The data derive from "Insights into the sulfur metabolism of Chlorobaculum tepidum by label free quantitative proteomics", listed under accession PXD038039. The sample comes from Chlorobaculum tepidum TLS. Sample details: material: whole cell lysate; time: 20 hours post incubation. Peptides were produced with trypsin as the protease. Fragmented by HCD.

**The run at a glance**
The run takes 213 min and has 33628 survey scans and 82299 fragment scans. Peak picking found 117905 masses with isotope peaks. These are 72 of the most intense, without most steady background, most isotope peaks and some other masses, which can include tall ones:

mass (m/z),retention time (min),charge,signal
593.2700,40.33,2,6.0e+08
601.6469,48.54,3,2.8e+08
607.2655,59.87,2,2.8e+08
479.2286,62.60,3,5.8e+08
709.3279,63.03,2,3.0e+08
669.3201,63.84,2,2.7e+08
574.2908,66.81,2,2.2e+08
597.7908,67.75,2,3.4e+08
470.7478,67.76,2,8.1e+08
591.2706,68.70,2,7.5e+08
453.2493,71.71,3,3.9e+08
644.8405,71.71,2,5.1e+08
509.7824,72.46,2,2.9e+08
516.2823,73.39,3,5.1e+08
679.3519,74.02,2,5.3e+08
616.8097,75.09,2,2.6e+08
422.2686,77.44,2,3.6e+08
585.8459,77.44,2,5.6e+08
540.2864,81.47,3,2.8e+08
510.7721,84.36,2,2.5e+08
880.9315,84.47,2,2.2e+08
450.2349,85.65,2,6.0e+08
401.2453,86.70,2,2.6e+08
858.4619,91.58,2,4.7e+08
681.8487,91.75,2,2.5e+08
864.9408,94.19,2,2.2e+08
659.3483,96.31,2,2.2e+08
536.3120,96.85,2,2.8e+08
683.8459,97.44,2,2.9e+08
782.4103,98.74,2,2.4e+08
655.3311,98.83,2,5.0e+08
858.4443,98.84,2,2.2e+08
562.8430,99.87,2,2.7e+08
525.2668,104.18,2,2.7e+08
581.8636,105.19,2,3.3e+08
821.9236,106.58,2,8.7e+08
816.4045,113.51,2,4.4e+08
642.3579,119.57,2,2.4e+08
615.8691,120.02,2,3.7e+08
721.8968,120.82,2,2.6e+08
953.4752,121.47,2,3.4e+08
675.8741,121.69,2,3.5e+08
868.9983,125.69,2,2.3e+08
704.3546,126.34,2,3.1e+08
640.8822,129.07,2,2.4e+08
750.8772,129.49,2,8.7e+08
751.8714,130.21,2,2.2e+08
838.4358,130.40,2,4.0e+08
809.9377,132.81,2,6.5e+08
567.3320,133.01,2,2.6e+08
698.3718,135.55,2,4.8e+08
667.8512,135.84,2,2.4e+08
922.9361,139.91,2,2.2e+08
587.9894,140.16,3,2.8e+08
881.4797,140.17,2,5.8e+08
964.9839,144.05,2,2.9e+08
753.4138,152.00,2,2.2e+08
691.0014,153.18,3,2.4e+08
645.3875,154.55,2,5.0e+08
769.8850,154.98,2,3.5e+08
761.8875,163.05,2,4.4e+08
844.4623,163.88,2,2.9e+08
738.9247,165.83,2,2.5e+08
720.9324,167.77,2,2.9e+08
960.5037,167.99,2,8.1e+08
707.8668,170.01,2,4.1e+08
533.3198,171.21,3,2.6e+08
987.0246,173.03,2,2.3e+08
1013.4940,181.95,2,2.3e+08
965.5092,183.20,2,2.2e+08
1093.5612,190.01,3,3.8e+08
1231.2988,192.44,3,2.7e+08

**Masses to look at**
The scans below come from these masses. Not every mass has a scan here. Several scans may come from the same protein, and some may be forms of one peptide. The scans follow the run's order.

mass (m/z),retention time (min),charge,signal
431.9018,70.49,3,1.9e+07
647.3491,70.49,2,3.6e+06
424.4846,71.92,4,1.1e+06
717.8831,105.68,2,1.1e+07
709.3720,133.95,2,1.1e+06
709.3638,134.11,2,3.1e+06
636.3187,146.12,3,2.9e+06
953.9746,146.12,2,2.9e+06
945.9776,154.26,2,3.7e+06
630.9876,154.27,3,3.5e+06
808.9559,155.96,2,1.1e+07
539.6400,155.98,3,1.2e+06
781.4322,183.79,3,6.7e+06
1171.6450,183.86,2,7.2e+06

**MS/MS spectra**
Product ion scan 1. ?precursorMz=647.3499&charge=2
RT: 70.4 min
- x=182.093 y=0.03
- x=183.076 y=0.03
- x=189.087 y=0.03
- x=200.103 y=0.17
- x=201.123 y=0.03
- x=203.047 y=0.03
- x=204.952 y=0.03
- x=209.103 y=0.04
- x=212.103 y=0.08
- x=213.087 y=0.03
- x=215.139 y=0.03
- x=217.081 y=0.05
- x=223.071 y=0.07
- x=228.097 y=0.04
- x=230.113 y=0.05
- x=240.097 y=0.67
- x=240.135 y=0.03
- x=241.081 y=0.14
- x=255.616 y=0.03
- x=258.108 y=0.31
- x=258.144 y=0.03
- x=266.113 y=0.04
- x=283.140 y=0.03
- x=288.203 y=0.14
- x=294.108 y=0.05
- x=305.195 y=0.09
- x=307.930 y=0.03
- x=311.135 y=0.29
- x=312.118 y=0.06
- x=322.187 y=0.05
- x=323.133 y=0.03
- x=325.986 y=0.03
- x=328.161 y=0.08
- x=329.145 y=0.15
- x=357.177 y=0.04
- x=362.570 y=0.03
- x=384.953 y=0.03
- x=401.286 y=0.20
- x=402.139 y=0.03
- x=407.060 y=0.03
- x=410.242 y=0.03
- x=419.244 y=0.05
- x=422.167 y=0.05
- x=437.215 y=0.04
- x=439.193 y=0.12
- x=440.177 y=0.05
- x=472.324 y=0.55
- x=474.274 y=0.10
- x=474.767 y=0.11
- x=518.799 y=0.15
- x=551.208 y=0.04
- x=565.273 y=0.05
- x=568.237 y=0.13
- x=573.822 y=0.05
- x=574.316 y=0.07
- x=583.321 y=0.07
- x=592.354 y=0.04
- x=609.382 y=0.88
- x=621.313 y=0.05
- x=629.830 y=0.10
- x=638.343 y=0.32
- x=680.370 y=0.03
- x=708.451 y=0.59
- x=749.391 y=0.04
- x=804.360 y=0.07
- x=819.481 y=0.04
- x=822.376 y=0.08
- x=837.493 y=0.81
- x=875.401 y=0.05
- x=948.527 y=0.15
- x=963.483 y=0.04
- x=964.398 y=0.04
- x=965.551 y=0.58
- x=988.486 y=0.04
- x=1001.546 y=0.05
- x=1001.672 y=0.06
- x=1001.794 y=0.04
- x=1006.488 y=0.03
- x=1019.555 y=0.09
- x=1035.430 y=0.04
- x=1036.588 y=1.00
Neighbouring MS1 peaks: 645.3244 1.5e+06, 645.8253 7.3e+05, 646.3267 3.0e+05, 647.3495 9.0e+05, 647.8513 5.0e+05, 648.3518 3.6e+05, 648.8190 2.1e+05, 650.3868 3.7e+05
Peptide matches:
* EQAQEVHALIR [0.99]
Identified fragments: internal-QA at 200.10, internal-HA at 209.10, a2 at 230.11, b2-H2O at 240.10, b2-NH3 at 241.08, b2 at 258.11, y2 at 288.20, y5++ at 305.20, b3-H2O at 311.14, b3-NH3 at 312.12, internal-HAL at 322.19, internal-QAQ at 328.16, b3 at 329.15, internal-QEV at 357.18, y3 at 401.29, y7-H2O++ at 410.24, internal-EVHA at 437.22, b4-H2O at 439.19, b4-NH3 at 440.18, y4 at 472.32, y8-H2O++ at 474.27, y8-NH3++ at 474.77, y9++ at 518.80, b5-H2O at 568.24, y10-H2O++ at 573.82, y10-NH3++ at 574.32, y5-NH3 at 592.35, y5 at 609.38, prec-H2O++ at 638.34, y6 at 708.45, b7-H2O at 804.36, y7-H2O at 819.48, b7 at 822.38, y7 at 837.49, b8-H2O at 875.40, y8-NH3 at 948.53, y8 at 965.55, b9-H2O at 988.49, b9 at 1006.49, y9-NH3 at 1019.56, y9 at 1036.59

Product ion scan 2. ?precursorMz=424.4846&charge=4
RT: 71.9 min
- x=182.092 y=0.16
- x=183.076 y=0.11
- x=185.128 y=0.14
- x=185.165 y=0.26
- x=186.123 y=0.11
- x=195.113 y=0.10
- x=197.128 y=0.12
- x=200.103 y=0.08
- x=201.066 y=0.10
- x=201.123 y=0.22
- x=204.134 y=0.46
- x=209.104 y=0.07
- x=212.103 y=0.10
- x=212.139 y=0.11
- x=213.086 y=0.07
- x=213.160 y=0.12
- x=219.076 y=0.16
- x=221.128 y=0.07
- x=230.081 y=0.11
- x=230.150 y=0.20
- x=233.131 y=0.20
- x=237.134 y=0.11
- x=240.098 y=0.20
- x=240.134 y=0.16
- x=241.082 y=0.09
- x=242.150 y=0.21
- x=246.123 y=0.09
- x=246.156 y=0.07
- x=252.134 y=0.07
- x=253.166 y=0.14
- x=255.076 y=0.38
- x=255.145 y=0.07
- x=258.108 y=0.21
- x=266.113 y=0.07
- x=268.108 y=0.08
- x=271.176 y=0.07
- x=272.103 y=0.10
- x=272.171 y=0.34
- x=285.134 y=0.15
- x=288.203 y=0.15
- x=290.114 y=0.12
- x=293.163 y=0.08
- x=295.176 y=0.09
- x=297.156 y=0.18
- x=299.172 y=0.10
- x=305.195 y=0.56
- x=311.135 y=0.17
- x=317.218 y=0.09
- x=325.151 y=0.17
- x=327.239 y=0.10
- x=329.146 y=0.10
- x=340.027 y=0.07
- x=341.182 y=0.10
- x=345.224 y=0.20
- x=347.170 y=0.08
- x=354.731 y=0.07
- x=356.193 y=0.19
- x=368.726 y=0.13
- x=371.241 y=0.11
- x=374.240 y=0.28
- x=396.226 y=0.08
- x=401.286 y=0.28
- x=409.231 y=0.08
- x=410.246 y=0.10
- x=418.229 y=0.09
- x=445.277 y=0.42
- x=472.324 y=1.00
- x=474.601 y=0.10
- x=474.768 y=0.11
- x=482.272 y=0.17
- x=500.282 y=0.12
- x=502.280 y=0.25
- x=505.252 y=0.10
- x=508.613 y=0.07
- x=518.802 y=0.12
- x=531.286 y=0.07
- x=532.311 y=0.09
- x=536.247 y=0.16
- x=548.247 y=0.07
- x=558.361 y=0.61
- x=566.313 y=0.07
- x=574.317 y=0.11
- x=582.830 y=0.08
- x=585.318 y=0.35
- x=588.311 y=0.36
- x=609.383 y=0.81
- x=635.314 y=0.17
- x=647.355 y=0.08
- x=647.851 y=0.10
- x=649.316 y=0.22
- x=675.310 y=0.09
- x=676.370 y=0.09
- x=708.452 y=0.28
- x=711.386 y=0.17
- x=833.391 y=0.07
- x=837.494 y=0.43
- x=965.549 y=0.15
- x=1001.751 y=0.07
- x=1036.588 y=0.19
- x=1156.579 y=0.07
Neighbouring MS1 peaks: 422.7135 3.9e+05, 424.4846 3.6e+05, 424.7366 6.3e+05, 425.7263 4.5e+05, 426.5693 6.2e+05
Against scan 1, the neutral mass is about 401.22 Da heavier. Recurring here: that scan's y4, y5, y5++, y6, y7, y8, y9 and y9++.
Peptide matches:
* TATKEQAQEVHALIR [0.99]
Identified fragments: y2-NH3 at 271.18, y2 at 288.20, y5++ at 305.20, internal-EQA-H2O at 311.14, internal-EQA at 329.15, y6++ at 354.73, y3 at 401.29, y7-H2O++ at 410.25, y4 at 472.32, y12+++ at 474.60, y8-NH3++ at 474.77, y9++ at 518.80, y10-NH3++ at 574.32, y10++ at 582.83, y5 at 609.38, y11++ at 647.36, y11++ isotope at 647.85, y6 at 708.45, y7 at 837.49, y8 at 965.55, y9 at 1036.59

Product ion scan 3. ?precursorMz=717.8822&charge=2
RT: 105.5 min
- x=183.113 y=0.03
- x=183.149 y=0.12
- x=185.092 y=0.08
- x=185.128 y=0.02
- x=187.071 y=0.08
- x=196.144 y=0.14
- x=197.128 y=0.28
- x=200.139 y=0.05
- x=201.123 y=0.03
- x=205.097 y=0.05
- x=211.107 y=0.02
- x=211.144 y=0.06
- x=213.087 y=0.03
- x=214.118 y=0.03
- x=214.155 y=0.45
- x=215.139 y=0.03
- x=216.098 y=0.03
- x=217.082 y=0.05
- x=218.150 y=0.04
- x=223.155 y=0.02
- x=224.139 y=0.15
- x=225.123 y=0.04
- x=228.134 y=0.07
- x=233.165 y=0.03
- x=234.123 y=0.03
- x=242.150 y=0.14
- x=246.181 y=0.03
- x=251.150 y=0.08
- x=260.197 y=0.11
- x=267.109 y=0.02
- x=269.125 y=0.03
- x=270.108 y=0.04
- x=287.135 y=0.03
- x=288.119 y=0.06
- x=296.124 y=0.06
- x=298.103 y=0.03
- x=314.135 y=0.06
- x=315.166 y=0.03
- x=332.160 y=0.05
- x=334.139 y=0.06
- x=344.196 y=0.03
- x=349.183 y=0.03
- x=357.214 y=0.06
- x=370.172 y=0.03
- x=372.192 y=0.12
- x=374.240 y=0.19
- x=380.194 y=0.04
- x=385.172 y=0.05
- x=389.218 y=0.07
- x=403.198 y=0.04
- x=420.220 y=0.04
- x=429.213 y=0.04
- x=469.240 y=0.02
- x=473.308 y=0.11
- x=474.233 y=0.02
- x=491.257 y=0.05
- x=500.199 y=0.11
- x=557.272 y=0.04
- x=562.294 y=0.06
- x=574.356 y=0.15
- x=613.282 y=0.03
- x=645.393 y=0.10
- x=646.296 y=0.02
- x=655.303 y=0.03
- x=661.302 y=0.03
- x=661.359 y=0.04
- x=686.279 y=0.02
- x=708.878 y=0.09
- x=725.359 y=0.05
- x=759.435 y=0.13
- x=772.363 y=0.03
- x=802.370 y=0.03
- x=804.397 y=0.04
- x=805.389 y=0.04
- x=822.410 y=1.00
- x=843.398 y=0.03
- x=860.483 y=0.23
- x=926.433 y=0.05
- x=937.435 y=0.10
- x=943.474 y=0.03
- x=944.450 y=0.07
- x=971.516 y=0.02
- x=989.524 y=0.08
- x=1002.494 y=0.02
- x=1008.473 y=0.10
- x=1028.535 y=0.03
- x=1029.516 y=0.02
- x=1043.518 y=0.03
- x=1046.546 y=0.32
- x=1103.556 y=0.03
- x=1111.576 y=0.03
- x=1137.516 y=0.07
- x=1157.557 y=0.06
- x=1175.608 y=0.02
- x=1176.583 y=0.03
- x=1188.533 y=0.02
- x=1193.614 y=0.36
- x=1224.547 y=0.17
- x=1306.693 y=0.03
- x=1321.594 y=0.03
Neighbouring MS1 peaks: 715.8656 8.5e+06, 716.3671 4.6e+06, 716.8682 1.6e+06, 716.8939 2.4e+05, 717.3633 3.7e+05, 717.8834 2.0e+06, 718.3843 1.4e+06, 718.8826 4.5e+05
Peptide matches:
* QLFGETNATVNLK [0.99]
Identified fragments: internal-TV-H2O at 183.11, internal-GE at 187.07, internal-NL-CO at 200.14, internal-TV at 201.12, internal-FG at 205.10, internal-VN at 214.12, a2 at 214.16, internal-TN at 216.10, b2-H2O at 224.14, b2-NH3 at 225.12, internal-NL at 228.13, b2 at 242.15, y2 at 260.20, internal-TNA-H2O at 269.13, internal-GET-H2O at 270.11, internal-TNA at 287.14, internal-GET at 288.12, internal-TVN at 315.17, internal-FGE at 334.14, y3-NH3 at 357.21, b3-NH3 at 372.19, y3 at 374.24, b3 at 389.22, b4-NH3 at 429.21, y4 at 473.31, b5-H2O at 557.27, y5 at 574.36, y6 at 645.39, prec-H2O++ at 708.88, y7 at 759.44, b7-H2O at 772.36, b8-H2O at 843.40, y8 at 860.48, b9-H2O at 944.45, y9-H2O at 971.52, y9 at 989.52, y10-H2O at 1028.54, y10-NH3 at 1029.52, b10-H2O at 1043.52, y10 at 1046.55, b11-H2O at 1157.56, y11-H2O at 1175.61, y11-NH3 at 1176.58, y11 at 1193.61, y12 at 1306.69

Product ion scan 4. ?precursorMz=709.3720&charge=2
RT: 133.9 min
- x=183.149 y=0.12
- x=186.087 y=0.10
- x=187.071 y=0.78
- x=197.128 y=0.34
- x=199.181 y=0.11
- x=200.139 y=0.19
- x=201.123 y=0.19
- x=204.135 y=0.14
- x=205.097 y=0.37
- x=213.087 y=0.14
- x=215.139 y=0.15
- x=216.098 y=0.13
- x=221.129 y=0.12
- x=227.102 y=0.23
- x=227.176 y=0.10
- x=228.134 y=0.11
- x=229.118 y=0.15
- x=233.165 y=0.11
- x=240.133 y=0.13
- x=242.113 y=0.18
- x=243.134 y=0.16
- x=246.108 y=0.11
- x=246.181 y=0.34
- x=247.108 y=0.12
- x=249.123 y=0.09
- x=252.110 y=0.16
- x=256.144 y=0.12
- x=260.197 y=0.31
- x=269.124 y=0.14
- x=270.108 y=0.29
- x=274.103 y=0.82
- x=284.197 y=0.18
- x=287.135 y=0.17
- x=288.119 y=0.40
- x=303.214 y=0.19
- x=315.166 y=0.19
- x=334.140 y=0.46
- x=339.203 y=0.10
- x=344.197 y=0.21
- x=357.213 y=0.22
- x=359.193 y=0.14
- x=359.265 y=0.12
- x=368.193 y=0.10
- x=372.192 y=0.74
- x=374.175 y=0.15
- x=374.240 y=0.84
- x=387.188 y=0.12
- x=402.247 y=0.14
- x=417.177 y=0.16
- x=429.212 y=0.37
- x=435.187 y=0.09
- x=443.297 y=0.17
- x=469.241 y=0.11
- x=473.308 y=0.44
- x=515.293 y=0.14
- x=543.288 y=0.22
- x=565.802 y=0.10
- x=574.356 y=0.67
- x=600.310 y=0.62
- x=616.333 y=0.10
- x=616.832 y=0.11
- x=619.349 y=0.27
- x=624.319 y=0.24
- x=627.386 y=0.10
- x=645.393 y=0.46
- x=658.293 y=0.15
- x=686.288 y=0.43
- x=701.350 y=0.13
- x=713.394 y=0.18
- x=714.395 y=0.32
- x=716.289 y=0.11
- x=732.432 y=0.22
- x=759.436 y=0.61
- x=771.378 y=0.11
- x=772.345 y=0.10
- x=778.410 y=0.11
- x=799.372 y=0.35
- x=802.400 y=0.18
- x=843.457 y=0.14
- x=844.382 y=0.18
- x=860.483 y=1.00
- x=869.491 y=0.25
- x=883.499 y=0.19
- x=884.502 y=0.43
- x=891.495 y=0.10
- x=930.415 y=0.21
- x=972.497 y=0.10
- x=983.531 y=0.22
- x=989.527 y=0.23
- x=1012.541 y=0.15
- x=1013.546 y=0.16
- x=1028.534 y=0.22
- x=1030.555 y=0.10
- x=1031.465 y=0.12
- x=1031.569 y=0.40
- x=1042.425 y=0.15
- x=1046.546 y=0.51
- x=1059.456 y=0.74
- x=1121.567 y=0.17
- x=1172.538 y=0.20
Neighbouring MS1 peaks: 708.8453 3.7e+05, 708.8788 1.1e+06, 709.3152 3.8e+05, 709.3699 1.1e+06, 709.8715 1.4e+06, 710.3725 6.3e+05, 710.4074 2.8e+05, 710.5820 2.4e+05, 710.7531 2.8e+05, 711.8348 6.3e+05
Relative to scan 3, this peptide measures about 17.02 Da lighter. Shared peaks include that scan's y3, y4, y5, y6, y7, y8, y9 and y10. Moved by the same mass: that scan's b3 to 372.19.
Peptide matches:
* [-17.0265]-QLFGETNATVNLK [0.99]
Identified fragments: a2 at 197.13, y2 at 260.20, internal-TNA-H2O at 269.12, internal-GET-H2O at 270.11, internal-TNA at 287.14, internal-GET at 288.12, internal-TVN at 315.17, internal-FGE at 334.14, a3 at 344.20, y3-NH3 at 357.21, b3 at 372.19, y3 at 374.24, b4 at 429.21, internal-FGET at 435.19, y4 at 473.31, y5 at 574.36, y6-H2O at 627.39, y6 at 645.39, y7 at 759.44, y8-NH3 at 843.46, b8 at 844.38, y8 at 860.48, y9-NH3 at 972.50, y9 at 989.53, y10-H2O at 1028.53, y10 at 1046.55
Probable second peptide in the scan: SGEIFGLLGPNGAGK [z=2] - y2 at 204.14, b3 at 274.10, b4 at 387.19, y6 at 543.29, y7 at 600.31, y8 at 713.39, y10 at 883.50

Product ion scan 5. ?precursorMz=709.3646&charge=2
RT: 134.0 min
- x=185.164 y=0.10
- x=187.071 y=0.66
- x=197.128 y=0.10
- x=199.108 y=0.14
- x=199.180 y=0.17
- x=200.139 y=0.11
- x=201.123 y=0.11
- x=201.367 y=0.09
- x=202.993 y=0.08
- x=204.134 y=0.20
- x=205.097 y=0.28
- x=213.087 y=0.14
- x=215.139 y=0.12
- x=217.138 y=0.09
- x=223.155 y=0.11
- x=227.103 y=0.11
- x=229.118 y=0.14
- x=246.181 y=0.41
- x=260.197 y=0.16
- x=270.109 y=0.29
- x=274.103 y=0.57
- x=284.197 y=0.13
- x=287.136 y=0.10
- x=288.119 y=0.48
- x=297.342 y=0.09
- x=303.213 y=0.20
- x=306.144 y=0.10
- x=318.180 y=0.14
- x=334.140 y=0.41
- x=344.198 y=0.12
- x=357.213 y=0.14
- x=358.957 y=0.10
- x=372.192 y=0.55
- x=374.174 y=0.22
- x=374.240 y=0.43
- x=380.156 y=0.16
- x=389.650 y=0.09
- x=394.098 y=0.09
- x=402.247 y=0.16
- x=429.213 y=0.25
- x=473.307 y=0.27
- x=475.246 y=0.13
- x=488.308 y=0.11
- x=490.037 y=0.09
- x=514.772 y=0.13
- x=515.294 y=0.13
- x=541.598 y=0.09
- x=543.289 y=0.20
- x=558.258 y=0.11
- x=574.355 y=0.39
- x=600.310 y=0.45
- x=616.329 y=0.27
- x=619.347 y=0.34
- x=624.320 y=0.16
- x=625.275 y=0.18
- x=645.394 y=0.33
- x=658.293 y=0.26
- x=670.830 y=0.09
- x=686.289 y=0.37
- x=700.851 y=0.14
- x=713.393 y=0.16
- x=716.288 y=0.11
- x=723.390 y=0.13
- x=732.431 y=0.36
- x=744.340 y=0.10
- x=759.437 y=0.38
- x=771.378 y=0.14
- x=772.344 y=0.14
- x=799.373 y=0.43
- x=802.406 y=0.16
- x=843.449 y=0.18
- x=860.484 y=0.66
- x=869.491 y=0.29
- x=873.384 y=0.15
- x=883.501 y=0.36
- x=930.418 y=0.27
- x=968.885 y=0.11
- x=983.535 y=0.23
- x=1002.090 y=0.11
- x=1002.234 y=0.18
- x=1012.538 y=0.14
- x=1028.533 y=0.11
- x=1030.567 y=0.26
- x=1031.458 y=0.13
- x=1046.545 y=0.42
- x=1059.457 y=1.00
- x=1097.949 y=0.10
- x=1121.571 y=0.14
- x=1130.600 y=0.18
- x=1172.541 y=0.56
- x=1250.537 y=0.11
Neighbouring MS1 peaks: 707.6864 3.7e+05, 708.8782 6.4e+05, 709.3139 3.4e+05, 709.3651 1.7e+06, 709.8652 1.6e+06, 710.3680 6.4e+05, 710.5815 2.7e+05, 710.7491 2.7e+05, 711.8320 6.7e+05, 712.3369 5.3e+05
Same precursor as scan 4 and at about the same time. Recurring here: that scan's y2, y3, y4, y5, y6, y7, y8 and y10.
Peptide matches:
* [-17.0265]-QLFGETNATVNLK [0.90]
Identified fragments: a2 at 197.13, y2 at 260.20, internal-GET-H2O at 270.11, internal-TNA at 287.14, internal-GET at 288.12, internal-LFG at 318.18, internal-FGE at 334.14, a3 at 344.20, y3-NH3 at 357.21, b3 at 372.19, y3 at 374.24, b4 at 429.21, y4 at 473.31, y10-H2O++ at 514.77, b5 at 558.26, y5 at 574.36, y6 at 645.39, prec-NH3++ at 700.85, y7 at 759.44, y8-NH3 at 843.45, y8 at 860.48, y10-H2O at 1028.53, y10 at 1046.55
Probable second peptide in the scan: SGEIFGLLGPNGAGK [z=2] - y2 at 204.13, b3 at 274.10, y6 at 543.29, y7 at 600.31, y8 at 713.39, y10 at 883.50, y11 at 1030.57

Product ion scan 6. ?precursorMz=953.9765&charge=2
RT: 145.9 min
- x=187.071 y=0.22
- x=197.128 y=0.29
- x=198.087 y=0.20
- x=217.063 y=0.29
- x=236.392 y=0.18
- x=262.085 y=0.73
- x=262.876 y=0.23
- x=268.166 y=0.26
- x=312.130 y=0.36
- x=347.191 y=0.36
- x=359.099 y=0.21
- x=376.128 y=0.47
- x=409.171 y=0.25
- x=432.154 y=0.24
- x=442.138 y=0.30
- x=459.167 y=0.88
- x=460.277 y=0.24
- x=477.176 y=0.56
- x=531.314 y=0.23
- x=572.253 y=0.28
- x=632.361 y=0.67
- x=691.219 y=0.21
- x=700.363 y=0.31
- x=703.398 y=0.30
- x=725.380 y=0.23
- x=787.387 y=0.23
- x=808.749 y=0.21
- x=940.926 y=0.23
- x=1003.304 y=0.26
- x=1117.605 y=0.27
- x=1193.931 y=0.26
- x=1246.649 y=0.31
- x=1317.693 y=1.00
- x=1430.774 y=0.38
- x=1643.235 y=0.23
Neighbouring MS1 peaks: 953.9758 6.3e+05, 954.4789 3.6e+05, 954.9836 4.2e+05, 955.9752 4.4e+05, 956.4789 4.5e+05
Peptide matches:
* M[+15.9949]NNTIAESVDLATAIAEK [0.99]
Identified fragments: b2-CH4SO at 198.09, b2 at 262.09, b3-CH4SO at 312.13, y3 at 347.19, b3-NH3 at 359.10, b3 at 376.13, b4-H2O at 459.17, y4 at 460.28, b4 at 477.18, y5 at 531.31, b5-H2O at 572.25, y6 at 632.36, y7 at 703.40, y11 at 1117.61, y12 at 1246.65, y13 at 1317.69, y14 at 1430.77

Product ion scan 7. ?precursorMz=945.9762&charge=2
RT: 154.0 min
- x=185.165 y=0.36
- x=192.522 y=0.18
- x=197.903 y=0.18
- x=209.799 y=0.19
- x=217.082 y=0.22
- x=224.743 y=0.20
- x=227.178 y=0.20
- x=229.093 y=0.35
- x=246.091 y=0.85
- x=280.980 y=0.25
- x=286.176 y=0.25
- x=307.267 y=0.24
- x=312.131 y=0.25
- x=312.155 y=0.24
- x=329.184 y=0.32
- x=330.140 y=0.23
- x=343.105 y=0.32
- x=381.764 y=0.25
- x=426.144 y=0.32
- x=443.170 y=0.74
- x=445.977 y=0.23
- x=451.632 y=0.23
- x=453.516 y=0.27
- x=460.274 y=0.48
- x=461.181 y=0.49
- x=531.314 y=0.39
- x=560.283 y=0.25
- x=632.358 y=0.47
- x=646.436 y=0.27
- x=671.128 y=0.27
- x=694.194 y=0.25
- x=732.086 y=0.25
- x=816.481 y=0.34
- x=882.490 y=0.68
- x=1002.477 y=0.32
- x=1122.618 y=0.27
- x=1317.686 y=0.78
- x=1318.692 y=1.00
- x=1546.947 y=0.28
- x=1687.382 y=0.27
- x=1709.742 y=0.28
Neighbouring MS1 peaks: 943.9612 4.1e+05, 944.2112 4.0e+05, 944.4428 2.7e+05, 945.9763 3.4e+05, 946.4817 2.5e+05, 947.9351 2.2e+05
Relative to scan 6, this peptide measures about 16.00 Da lighter. The peaks in common include scan 6's y4, y5, y6 and y13. Shifted by that mass: that scan's b2 to 246.09, b4 to 461.18.
Peptide matches:
* MNNTIAESVDLATAIAEK [0.90]
Identified fragments: b2 at 246.09, internal-TIA at 286.18, internal-NNT-H2O at 312.13, y3-H2O at 329.18, internal-NNT at 330.14, b3-NH3 at 343.11, b4-H2O at 443.17, y4 at 460.27, b4 at 461.18, y5 at 531.31, y6 at 632.36, y8 at 816.48, y13 at 1317.69, y13 isotope at 1318.69

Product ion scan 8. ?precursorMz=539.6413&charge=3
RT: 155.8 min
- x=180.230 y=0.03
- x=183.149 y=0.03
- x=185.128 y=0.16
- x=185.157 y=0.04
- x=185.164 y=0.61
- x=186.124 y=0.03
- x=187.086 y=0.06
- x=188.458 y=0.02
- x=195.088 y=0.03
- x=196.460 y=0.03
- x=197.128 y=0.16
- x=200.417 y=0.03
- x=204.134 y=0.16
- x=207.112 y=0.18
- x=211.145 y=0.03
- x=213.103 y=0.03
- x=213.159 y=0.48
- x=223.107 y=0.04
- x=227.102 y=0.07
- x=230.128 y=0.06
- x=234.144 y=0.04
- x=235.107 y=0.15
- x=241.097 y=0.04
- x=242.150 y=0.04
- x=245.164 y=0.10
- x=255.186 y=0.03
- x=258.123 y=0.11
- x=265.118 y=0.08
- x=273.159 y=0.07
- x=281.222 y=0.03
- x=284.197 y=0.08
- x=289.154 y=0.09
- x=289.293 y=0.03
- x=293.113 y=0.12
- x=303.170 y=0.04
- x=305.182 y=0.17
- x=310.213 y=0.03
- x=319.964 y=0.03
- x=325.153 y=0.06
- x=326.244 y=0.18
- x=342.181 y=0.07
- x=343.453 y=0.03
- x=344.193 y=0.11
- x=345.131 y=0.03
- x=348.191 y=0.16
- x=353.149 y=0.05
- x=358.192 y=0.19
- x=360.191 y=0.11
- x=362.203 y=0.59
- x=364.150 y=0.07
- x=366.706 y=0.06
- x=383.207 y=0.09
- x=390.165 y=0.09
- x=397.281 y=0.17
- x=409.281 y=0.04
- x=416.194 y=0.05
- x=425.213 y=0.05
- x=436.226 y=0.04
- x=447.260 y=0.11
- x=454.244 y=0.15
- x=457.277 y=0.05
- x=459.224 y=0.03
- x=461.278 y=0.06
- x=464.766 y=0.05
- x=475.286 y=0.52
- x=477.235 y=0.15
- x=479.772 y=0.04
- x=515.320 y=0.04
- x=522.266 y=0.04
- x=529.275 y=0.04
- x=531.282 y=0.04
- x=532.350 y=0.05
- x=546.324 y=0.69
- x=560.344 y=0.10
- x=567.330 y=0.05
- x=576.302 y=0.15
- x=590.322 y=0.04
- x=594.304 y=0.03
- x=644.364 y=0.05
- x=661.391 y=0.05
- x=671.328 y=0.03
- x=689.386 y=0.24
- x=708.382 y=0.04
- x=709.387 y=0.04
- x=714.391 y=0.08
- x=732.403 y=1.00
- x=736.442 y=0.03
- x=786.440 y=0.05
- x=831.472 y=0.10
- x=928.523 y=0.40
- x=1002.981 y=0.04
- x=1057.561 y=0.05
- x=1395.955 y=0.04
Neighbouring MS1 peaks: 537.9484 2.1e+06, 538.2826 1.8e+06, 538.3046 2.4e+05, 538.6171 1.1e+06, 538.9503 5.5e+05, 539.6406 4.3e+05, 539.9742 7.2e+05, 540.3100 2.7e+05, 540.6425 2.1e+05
Peptide matches:
* LVIAYEPVWAIGTGK [0.99]
Identified fragments: internal-IA at 185.13, a2 at 185.16, y2-H2O at 186.12, internal-PV at 197.13, y2 at 204.13, internal-AY-CO at 207.11, b2 at 213.16, internal-EP at 227.10, internal-WA-CO at 230.13, internal-AY at 235.11, internal-AIG at 242.15, internal-WA at 258.12, internal-YE-CO at 265.12, internal-VIA at 284.20, internal-YE at 293.11, y3 at 305.18, b3 at 326.24, y4-H2O at 344.19, internal-IAY at 348.19, y7-NH3++ at 358.19, y4 at 362.20, internal-AYE at 364.15, y7++ at 366.71, internal-PVW at 383.21, internal-YEP at 390.17, b4 at 397.28, internal-VIAY at 447.26, internal-PVWA at 454.24, y5-H2O at 457.28, y9++ at 464.77, y5 at 475.29, internal-IAYE at 477.24, a5 at 532.35, y6 at 546.32, b5 at 560.34, internal-PVWAI at 567.33, a6 at 661.39, b6 at 689.39, y7-H2O at 714.39, y7 at 732.40, b7 at 786.44, y8 at 831.47, y9 at 928.52, y10 at 1057.56

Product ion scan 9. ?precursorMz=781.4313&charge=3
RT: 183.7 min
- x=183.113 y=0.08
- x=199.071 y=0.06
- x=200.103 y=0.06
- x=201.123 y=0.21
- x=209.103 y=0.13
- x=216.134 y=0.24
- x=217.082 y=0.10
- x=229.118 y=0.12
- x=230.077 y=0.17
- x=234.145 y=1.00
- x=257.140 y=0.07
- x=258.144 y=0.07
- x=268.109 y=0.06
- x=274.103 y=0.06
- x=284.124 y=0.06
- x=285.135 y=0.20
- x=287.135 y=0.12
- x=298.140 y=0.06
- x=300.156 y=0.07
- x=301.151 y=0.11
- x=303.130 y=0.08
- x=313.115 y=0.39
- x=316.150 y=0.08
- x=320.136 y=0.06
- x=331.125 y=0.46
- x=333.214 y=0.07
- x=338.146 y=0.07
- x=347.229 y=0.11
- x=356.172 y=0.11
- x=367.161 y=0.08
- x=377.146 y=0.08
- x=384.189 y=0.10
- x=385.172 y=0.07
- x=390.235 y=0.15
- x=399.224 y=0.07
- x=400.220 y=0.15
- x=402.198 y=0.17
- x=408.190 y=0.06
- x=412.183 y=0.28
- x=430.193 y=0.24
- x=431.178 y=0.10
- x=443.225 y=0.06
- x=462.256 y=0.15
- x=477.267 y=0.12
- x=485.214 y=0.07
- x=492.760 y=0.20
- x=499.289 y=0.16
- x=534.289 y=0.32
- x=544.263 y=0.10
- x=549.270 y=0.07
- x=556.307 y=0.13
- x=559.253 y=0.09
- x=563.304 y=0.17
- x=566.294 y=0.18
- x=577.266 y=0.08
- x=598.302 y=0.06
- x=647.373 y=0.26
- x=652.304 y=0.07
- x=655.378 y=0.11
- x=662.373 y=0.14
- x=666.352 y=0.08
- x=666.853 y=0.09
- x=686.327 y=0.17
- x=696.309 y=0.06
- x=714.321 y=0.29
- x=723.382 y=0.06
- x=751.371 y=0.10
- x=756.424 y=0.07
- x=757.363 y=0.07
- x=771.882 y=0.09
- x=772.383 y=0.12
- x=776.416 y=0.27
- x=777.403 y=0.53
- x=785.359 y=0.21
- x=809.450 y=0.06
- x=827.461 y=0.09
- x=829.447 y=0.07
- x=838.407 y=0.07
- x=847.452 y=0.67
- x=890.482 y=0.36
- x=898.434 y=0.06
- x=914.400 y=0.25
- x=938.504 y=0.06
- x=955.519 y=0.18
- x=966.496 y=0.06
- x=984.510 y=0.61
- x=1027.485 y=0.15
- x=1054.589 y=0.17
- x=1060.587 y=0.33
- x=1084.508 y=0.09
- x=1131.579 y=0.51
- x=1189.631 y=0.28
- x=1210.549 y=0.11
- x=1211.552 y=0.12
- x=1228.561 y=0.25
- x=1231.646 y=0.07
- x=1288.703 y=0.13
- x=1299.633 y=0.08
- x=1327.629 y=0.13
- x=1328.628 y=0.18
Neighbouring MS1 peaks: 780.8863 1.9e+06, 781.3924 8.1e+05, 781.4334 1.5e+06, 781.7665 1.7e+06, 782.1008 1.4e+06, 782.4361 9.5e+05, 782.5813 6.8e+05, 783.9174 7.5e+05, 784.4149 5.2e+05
Peptide matches:
* GVTGQIVTAQVVEGLIDVTDISK [0.99]
Identified fragments: y2-H2O at 216.13, y2 at 234.15, b3 at 258.14, internal-TGQ at 287.14, internal-DVT-H2O at 298.14, internal-EGL at 300.16, internal-TAQ at 301.15, internal-DVT at 316.15, y3 at 347.23, internal-VEGL at 399.22, internal-TGQI at 400.22, internal-DVTD at 431.18, b5 at 443.23, y4 at 462.26, b6 at 556.31, y5 at 563.30, b7 at 655.38, y6 at 662.37, b8 at 756.42, y7 at 777.40, b9-H2O at 809.45, b9 at 827.46, y8 at 890.48, b10 at 955.52, b11 at 1054.59, y10 at 1060.59, y11 at 1189.63, y12 at 1288.70

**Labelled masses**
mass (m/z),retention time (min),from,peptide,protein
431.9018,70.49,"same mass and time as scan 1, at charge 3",EQAQEVHALIR,tpiA
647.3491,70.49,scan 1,EQAQEVHALIR,tpiA
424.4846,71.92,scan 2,TATKEQAQEVHALIR,tpiA
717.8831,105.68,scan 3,QLFGETNATVNLK,tpiA
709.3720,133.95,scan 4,[-17.0265]-QLFGETNATVNLK,tpiA
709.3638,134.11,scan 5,[-17.0265]-QLFGETNATVNLK,tpiA
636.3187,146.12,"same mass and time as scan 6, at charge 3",M[+15.9949]NNTIAESVDLATAIAEK,tpiA
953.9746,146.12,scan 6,M[+15.9949]NNTIAESVDLATAIAEK,tpiA
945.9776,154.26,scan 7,MNNTIAESVDLATAIAEK,tpiA
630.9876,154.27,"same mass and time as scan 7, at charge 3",MNNTIAESVDLATAIAEK,tpiA
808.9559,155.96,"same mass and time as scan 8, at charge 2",LVIAYEPVWAIGTGK,tpiA
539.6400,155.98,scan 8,LVIAYEPVWAIGTGK,tpiA
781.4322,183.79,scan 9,GVTGQIVTAQVVEGLIDVTDISK,tpiA
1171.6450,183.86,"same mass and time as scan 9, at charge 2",GVTGQIVTAQVVEGLIDVTDISK,tpiA

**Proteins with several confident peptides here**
- Scans 1, 2, 3, 4, 5, 6, 7, 8 and 9: 6 peptides of Triosephosphate isomerase (tpiA, Q8KCH7). These scans cover residues 7-24, 96-108 and 133-185 of its 245 residues.